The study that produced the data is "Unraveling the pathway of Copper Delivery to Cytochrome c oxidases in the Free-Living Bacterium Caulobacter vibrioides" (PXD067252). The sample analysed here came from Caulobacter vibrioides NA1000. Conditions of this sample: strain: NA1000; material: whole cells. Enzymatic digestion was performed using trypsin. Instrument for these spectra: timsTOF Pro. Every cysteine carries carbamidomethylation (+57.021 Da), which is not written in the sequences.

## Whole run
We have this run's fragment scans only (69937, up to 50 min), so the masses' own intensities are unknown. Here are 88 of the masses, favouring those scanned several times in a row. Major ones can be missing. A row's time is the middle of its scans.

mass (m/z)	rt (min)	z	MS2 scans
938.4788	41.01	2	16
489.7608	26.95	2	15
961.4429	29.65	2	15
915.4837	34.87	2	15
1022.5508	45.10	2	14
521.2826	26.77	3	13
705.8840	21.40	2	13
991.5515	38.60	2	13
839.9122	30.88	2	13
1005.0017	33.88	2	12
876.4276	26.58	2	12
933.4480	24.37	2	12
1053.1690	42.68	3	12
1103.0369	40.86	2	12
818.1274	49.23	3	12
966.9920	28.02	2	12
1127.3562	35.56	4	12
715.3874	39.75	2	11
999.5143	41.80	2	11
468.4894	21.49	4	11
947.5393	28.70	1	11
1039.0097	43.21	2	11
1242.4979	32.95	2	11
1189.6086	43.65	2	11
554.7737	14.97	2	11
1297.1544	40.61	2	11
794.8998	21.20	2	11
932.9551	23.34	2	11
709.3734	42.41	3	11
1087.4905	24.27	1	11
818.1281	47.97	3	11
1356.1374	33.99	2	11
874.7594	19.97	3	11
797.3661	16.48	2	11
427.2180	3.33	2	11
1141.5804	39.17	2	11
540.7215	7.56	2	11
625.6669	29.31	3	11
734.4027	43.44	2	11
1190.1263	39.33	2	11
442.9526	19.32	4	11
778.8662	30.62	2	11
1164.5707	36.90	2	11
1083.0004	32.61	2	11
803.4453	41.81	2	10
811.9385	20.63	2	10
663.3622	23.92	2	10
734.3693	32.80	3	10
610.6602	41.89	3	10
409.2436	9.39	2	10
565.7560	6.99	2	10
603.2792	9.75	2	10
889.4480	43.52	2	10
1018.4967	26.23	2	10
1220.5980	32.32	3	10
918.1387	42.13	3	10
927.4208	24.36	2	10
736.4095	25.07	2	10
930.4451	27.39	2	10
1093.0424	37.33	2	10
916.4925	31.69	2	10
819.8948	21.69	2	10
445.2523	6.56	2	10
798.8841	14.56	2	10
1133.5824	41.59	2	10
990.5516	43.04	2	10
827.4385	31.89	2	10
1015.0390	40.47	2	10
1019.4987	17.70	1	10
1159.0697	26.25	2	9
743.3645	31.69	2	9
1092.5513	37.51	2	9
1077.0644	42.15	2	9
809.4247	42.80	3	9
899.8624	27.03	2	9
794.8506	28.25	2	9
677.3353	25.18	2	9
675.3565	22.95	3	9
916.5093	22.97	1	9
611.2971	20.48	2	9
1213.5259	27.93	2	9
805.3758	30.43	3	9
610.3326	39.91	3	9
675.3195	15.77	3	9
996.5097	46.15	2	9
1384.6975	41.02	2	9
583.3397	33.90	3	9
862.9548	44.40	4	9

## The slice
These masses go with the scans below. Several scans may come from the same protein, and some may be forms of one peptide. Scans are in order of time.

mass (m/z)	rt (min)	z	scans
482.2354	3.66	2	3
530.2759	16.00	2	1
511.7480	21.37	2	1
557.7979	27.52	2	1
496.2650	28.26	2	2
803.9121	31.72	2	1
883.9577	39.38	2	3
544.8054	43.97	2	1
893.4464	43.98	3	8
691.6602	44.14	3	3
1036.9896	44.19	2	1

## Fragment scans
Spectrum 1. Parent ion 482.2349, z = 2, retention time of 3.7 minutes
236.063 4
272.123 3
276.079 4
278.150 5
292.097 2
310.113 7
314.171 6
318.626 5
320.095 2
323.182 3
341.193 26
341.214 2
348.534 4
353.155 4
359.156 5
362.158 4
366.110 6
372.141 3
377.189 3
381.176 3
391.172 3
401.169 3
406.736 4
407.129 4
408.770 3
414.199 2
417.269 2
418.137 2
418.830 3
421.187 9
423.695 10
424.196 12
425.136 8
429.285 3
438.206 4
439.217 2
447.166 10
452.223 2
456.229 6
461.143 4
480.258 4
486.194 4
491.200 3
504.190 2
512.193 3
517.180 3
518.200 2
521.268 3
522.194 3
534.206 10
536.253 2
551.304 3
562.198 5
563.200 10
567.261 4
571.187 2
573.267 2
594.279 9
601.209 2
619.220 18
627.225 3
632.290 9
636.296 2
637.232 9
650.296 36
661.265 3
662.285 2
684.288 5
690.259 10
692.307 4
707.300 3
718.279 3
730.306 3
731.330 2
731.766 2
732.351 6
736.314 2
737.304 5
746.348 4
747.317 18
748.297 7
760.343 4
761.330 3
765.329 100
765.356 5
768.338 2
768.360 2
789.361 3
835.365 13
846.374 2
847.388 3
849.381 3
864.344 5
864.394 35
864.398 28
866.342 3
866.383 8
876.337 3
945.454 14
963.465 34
Interpretation: VVDGHDHGK - 99%
Ion assignments: y3 = 341.193; y6 = 650.296; y7 = 765.329; y8 = 864.398; b3 = 314.171; b7 = 760.343; y3-H2O = 323.182; y4-H2O = 438.206; y6-H2O = 632.290; y7-H2O = 747.317; y7-NH3 = 748.297; y8-H2O++ = 423.695; precursor = 963.465; internal-VDG = 272.123; internal-DGH = 310.113

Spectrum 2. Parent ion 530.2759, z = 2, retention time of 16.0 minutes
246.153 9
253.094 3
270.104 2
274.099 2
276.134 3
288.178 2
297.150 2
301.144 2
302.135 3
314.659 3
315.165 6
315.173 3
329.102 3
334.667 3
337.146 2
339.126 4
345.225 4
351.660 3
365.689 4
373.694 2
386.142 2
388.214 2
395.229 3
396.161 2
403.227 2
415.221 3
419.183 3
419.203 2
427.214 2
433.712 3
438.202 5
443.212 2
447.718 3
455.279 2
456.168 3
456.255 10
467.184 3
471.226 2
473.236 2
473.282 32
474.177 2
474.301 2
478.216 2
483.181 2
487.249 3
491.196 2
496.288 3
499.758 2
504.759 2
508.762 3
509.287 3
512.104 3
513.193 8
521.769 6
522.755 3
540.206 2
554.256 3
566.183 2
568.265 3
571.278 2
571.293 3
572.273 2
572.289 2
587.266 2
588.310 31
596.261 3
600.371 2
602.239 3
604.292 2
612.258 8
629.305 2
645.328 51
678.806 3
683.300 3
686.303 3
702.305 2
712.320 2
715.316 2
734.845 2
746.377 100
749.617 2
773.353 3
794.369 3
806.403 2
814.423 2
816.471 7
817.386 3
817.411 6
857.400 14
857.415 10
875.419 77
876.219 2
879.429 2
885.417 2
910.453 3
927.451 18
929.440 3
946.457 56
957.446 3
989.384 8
Interpretation: IAETGDQVAR - 99%
Ion assignments: y2 = 246.153; y3 = 345.225; y4 = 473.282; y5 = 588.310; y6 = 645.328; y7 = 746.377; y7++ = 373.694; y8 = 875.419; y9 = 946.457; b4 = 415.221; b6 = 587.266; b7 = 715.316; b9 = 885.417; y4-NH3 = 456.255; y5-NH3 = 571.278; y6-NH3++ = 314.659; y8-H2O = 857.415; y9-NH3 = 929.440; precursor-NH3++ = 521.769; internal-AET = 302.135

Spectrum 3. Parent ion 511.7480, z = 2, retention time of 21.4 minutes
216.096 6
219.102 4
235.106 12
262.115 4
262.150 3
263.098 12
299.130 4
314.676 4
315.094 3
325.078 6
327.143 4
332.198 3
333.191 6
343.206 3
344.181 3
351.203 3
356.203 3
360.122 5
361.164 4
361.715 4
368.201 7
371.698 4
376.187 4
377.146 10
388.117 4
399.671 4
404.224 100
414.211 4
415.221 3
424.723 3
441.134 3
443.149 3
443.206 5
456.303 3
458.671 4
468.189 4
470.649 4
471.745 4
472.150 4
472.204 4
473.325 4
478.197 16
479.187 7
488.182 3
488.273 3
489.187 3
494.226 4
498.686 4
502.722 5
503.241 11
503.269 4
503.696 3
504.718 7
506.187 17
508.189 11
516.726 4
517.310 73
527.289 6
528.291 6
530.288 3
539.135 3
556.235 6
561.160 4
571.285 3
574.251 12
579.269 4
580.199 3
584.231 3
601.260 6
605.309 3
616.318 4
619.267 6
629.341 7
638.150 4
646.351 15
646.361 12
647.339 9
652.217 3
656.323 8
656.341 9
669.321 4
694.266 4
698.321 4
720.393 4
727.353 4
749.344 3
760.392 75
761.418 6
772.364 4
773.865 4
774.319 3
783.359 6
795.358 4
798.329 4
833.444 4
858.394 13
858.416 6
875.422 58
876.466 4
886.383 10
Interpretation: FDNEIAASR - 99%
Ion assignments: y2 = 262.150; y3 = 333.191; y4 = 404.224; y5 = 517.310; y6 = 646.351; y7 = 760.392; y8 = 875.422; b2 = 263.098; b3 = 377.146; b4 = 506.187; b5 = 619.267; y6-H2O++ = 314.676; y7-H2O++ = 371.698; y8-NH3 = 858.394; b3-NH3 = 360.122; b4-H2O = 488.182; b5-H2O = 601.260; a2 = 235.106; precursor-NH3++ = 503.241; internal-DNEI = 472.204

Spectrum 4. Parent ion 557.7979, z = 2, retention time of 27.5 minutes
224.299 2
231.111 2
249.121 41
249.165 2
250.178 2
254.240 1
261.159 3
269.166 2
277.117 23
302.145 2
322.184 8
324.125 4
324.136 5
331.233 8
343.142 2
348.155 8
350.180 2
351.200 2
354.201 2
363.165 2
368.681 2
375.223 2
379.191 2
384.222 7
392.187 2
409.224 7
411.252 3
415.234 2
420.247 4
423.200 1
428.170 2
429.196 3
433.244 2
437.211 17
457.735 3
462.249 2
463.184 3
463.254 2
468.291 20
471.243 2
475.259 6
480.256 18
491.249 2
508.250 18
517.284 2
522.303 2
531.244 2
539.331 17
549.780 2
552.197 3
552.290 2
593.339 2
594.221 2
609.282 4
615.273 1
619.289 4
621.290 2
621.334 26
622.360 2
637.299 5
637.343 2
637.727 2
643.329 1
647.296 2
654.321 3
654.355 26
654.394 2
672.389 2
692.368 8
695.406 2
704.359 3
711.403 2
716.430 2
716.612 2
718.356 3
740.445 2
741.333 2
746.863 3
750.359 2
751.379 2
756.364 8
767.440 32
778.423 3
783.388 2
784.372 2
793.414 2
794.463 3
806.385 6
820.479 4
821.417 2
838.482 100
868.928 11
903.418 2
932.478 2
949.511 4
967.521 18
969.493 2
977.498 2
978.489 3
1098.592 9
Interpretation: FEALDAHIAK - 99%
Ion assignments: y3 = 331.233; y4 = 468.291; y5 = 539.331; y6 = 654.355; y7 = 767.440; y7++ = 384.222; y8 = 838.482; y9 = 967.521; b2 = 277.117; b3 = 348.155; b6 = 647.296; y5-NH3 = 522.303; y7-H2O++ = 375.223; y9-H2O = 949.511; y9-H2O++ = 475.259; a2 = 249.121; internal-AHI = 322.184; internal-EALD = 429.196; internal-LDAH = 437.211

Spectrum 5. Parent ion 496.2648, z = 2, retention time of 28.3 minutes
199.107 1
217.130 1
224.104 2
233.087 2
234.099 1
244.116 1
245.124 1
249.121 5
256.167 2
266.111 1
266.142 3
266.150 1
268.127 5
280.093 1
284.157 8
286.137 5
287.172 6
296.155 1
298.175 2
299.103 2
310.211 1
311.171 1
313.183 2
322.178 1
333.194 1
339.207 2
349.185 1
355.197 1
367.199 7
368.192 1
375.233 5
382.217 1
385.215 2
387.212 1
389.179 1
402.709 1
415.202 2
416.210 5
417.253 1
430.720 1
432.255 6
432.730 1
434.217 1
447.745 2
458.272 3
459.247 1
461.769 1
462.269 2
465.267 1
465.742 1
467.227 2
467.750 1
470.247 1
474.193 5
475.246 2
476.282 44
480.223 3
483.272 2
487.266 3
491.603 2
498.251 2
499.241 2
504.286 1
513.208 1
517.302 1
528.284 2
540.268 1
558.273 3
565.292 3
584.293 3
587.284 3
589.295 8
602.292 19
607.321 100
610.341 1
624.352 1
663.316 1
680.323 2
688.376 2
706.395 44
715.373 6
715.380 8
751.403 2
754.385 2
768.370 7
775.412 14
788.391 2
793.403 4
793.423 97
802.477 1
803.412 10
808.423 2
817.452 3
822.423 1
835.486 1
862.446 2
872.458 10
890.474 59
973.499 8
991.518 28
Interpretation: TPSVMTLSR - 99%
Ion assignments: y3 = 375.233; y4 = 476.282; y5 = 607.321; y6 = 706.395; y7 = 793.423; y8 = 890.474; b2 = 199.107; b3 = 286.137; y2-NH3 = 245.124; y4-H2O = 458.272; y6-H2O = 688.376; y7-H2O = 775.412; y8-H2O = 872.458; b3-H2O = 268.127; b4-H2O = 367.199; precursor = 991.518; internal-PSV-H2O = 266.150; internal-PSV = 284.157; internal-PSVM = 415.202

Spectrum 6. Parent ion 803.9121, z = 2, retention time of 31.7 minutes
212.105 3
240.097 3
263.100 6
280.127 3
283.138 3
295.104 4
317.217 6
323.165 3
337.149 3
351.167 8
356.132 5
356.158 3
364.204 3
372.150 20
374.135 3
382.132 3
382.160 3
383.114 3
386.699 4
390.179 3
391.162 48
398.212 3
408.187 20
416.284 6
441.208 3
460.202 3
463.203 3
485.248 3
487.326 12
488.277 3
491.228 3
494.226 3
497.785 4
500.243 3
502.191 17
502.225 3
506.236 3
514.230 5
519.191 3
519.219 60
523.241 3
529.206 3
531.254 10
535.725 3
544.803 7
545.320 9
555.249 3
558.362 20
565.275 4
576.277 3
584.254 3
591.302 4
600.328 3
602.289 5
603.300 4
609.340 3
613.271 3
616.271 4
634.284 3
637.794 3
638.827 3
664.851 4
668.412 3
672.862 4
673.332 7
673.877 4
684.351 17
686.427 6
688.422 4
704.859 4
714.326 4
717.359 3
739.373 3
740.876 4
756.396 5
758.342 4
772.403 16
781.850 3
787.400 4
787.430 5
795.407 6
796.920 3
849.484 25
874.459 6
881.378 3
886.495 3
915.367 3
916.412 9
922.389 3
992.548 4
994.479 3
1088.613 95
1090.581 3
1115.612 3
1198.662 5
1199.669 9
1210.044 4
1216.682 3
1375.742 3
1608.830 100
Interpretation: FDQQPAAYQAAVIGK - 99%
Ion assignments: y3 = 317.217; y4 = 416.284; y5 = 487.326; y6 = 558.362; y7 = 686.427; y8 = 849.484; y11 = 1088.613; y11++ = 544.803; y12 = 1216.682; y13++ = 672.862; b2 = 263.100; b3 = 391.162; b4 = 519.219; b5 = 616.271; b7 = 758.342; y12-NH3++ = 600.328; b3-NH3 = 374.135; b4-NH3 = 502.191; a4 = 491.228; precursor-NH3++ = 795.407; internal-DQQ = 372.150; internal-PAAYQ = 531.254; internal-PAAYQA = 602.289

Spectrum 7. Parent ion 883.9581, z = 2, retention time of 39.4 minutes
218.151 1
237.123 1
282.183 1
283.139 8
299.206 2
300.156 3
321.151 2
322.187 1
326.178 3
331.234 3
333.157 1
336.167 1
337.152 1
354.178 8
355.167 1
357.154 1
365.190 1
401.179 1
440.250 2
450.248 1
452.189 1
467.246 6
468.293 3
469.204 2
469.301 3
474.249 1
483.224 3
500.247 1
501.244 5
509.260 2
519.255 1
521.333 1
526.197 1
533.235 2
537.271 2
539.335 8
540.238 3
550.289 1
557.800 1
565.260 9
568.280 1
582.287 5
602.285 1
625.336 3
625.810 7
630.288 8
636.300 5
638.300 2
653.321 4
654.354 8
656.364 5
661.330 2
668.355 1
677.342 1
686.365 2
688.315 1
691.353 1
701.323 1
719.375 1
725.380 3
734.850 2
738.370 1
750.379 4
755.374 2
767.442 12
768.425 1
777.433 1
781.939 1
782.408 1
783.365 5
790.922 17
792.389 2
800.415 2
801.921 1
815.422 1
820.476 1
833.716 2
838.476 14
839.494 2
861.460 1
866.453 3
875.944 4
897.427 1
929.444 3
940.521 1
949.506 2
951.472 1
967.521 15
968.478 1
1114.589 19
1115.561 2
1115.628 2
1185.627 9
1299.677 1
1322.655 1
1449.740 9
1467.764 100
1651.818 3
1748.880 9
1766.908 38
Against scan 4, this peptide measures about 652.32 Da heavier. The peaks in common include scan 4's y3, y4, y5, y6, y7, y8 and y9. Shifted by that mass: that scan's b2 to 929.444 (b9 here).
Interpretation: GELPANAFEALDAHIAK - 99%
Ion assignments: y2 = 218.151; y3 = 331.234; y4 = 468.293; y5 = 539.335; y6 = 654.354; y7 = 767.442; y8 = 838.476; y9 = 967.521; y10 = 1114.589; y10++ = 557.800; y11 = 1185.627; y12 = 1299.677; y14 = 1467.764; y15++ = 790.922; b3 = 300.156; b6 = 582.287; b7 = 653.321; b9 = 929.444; y8-H2O = 820.476; y9-H2O = 949.506; y13-NH3++ = 677.342; y14-H2O = 1449.740; y14-H2O++ = 725.380; y15-NH3++ = 782.408; b6-NH3 = 565.260; b7-NH3 = 636.300; b8-NH3 = 783.365; precursor = 1766.908; internal-LPA = 282.183; internal-PAN = 283.139; internal-AHI = 322.187; internal-NAF = 333.157; internal-PANA = 354.178; internal-PANAF = 501.244; internal-PANAFE = 630.288

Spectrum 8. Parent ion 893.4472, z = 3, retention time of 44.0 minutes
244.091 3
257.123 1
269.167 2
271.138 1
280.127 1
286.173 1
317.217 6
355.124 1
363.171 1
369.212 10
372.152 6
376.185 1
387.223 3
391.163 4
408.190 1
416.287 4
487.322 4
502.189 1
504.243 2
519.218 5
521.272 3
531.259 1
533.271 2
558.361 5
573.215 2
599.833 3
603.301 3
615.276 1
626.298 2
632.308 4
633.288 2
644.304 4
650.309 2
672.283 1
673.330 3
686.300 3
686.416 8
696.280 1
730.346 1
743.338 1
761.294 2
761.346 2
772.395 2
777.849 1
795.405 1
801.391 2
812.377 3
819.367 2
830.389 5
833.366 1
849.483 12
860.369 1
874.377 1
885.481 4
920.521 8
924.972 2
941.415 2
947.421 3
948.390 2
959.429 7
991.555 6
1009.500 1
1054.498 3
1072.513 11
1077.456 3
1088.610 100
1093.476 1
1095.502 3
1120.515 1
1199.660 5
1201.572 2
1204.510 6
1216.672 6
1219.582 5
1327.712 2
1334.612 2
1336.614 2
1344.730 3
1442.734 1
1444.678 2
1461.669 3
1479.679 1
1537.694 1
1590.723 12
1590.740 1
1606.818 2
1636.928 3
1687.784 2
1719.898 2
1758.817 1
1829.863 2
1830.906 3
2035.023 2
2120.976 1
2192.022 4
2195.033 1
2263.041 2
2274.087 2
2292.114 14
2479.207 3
Compared with scan 6, this peptide measures about 1071.51 Da heavier. The peaks in common include that scan's y3, y4, y5, y6, y7, y8, y11 and y12. Shifted by that mass: scan 6's b2 to 1334.612 (b11 here), b4 to 1590.723 (b13 here), b5 to 1687.784 (b14 here), b7 to 1829.863 (b16 here).
Interpretation: VVSTPCWELFDQQPAAYQAAVIGK - 99%
Ion assignments: y3 = 317.217; y4 = 416.287; y5 = 487.322; y6 = 558.361; y7 = 686.416; y8 = 849.483; y9 = 920.521; y10 = 991.555; y11 = 1088.610; y12 = 1216.672; y13 = 1344.730; y15 = 1606.818; y16 = 1719.898; y17++ = 924.972; y18 = 2035.023; y19 = 2195.033; y20 = 2292.114; b3 = 286.173; b4 = 387.223; b6 = 644.304; b7 = 830.389; b8 = 959.429; b9 = 1072.513; b10 = 1219.582; b11 = 1334.612; b13 = 1590.723; b14 = 1687.784; b15 = 1758.817; b16 = 1829.863; b18 = 2120.976; b19 = 2192.022; b20 = 2263.041; y12-NH3 = 1199.660; y13-NH3 = 1327.712; y14-NH3 = 1442.734; y15-NH3++ = 795.405; y18-NH3++ = 1009.500; y20-H2O = 2274.087; b4-H2O = 369.212; b6-H2O = 626.298; b7-H2O = 812.377; b8-H2O = 941.415; b9-H2O = 1054.498; b10-H2O = 1201.572; b12-H2O = 1444.678; internal-DQ = 244.091; internal-QQ = 257.123; internal-QAA = 271.138; internal-DQQ = 372.152; internal-LFD = 376.185; internal-FDQ = 391.163; internal-LFDQ = 504.243; internal-FDQQ = 519.218; internal-PAAYQ = 531.259; internal-PCWE = 573.215; internal-PCWEL = 686.300; internal-PCWELF = 833.366

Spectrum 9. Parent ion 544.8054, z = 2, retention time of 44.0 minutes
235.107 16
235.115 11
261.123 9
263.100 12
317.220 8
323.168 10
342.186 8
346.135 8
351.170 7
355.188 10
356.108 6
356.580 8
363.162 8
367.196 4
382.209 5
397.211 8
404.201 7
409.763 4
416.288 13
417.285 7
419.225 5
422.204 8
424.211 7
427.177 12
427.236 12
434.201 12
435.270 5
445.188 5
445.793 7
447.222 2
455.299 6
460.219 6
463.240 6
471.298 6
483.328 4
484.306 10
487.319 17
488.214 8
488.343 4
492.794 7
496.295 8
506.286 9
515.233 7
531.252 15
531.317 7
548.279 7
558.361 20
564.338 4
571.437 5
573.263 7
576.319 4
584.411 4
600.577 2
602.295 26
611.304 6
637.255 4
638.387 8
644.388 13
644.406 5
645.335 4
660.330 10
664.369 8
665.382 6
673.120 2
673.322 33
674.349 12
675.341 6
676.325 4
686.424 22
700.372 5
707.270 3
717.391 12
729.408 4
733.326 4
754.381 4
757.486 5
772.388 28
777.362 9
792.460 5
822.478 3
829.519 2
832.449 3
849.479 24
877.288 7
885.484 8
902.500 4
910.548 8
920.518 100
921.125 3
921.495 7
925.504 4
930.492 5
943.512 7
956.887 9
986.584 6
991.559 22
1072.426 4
Compared with scan 6, this peptide measures about 518.21 Da lighter. The peaks in common include that scan's y3, y4, y5, y6, y7 and y8.
Interpretation: PAAYQAAVIGK - 99%
Ion assignments: y3 = 317.220; y4 = 416.288; y5 = 487.319; y6 = 558.361; y7 = 686.424; y8 = 849.479; y9 = 920.518; y10 = 991.559; b5 = 531.252; b6 = 602.295; b7 = 673.322; b8 = 772.388; b9 = 885.484; y8-NH3 = 832.449; b8-H2O = 754.381; a7 = 645.335; internal-AAYQ = 434.201

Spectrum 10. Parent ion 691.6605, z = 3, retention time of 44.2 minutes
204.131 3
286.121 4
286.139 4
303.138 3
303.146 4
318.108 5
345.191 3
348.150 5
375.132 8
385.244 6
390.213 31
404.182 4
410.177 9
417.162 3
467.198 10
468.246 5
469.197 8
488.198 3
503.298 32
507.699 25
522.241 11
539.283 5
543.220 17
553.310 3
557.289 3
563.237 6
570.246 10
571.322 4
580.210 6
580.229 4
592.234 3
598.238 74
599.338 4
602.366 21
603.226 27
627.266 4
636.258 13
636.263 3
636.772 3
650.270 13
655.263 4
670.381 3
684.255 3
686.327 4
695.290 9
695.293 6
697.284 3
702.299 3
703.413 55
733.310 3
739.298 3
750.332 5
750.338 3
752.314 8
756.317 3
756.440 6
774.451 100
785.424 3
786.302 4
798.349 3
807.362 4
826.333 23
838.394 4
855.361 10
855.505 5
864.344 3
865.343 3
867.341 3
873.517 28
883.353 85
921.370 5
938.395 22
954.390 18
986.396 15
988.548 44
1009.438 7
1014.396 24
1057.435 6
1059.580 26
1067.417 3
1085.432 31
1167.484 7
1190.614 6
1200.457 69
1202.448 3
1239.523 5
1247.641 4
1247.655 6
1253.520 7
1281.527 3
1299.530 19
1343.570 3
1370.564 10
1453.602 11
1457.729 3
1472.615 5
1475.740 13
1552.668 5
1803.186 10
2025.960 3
Interpretation: SGHQGMPMGMADVATVLWGK - 99%
Ion assignments: y3 = 390.213; y4 = 503.298; y5 = 602.366; y6 = 703.413; y7 = 774.451; y8 = 873.517; y9 = 988.548; y10 = 1059.580; y11 = 1190.614; y12 = 1247.641; y14 = 1475.740; b4 = 410.177; b5 = 467.198; b6 = 598.238; b7 = 695.293; b7++ = 348.150; b8 = 826.333; b9 = 883.353; b10 = 1014.396; b10++ = 507.699; b11 = 1085.432; b11++ = 543.220; b12 = 1200.457; b13 = 1299.530; b13++ = 650.270; b14 = 1370.564; y7-H2O = 756.440; y8-H2O = 855.505; y14-H2O = 1457.729; b6-H2O = 580.229; b9-H2O = 865.343; b11-H2O = 1067.417; b13-H2O = 1281.527; b15-H2O = 1453.602; b16-H2O = 1552.668; a6 = 570.246; a9 = 855.361; a10 = 986.396; a11 = 1057.435; internal-GMP = 286.121; internal-ADV = 286.139; internal-GMAD = 375.132; internal-ATVL = 385.244; internal-GMPM = 417.162; internal-PMGMA = 488.198; internal-PMGMAD = 603.226

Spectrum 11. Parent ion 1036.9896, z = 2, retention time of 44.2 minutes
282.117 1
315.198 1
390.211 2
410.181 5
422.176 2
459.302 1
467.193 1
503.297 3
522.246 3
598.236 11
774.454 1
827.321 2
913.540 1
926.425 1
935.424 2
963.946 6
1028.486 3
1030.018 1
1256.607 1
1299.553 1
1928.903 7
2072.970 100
The same neutral mass as scan 10, at another charge and at about the same time. The peaks in common include scan 10's b4, b5, b6, b13, y3, y4 and y7.
Interpretation: SGHQGMPMGMADVATVLWGK - 99%
Ion assignments: y3 = 390.211; y4 = 503.297; y7 = 774.454; y18 = 1928.903; b3 = 282.117; b4 = 410.181; b5 = 467.193; b6 = 598.236; b13 = 1299.553; b18++ = 935.424; b19++ = 963.946; b18-H2O++ = 926.425; precursor-NH3++ = 1028.486; precursor = 2072.970

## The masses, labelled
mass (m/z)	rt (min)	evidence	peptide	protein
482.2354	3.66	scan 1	VVDGHDHGK	Transketolase (A0A0H3CFS6)
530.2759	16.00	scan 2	IAETGDQVAR	Transketolase (A0A0H3CFS6)
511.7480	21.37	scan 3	FDNEIAASR	Transketolase (A0A0H3CFS6)
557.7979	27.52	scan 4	FEALDAHIAK	Transketolase (A0A0H3CFS6)
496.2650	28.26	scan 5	TPSVMTLSR	Transketolase (A0A0H3CFS6)
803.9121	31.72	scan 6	FDQQPAAYQAAVIGK	Transketolase (A0A0H3CFS6)
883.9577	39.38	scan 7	GELPANAFEALDAHIAK	Transketolase (A0A0H3CFS6)
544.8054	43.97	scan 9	PAAYQAAVIGK	Transketolase (A0A0H3CFS6)
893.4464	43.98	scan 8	VVSTPCWELFDQQPAAYQAAVIGK	Transketolase (A0A0H3CFS6)
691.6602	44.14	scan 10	SGHQGMPMGMADVATVLWGK	Transketolase (A0A0H3CFS6)
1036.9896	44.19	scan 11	SGHQGMPMGMADVATVLWGK	Transketolase (A0A0H3CFS6)

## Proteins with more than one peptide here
- Scans 1, 2, 3, 4, 5, 6, 7, 8, 9, 10 and 11: 10 peptides of Transketolase (CCNA_03735, A0A0H3CFS6). These scans cover residues 25-44, 194-203, 213-221, 263-271, 324-340, 506-514 and 573-596 of its 653 residues.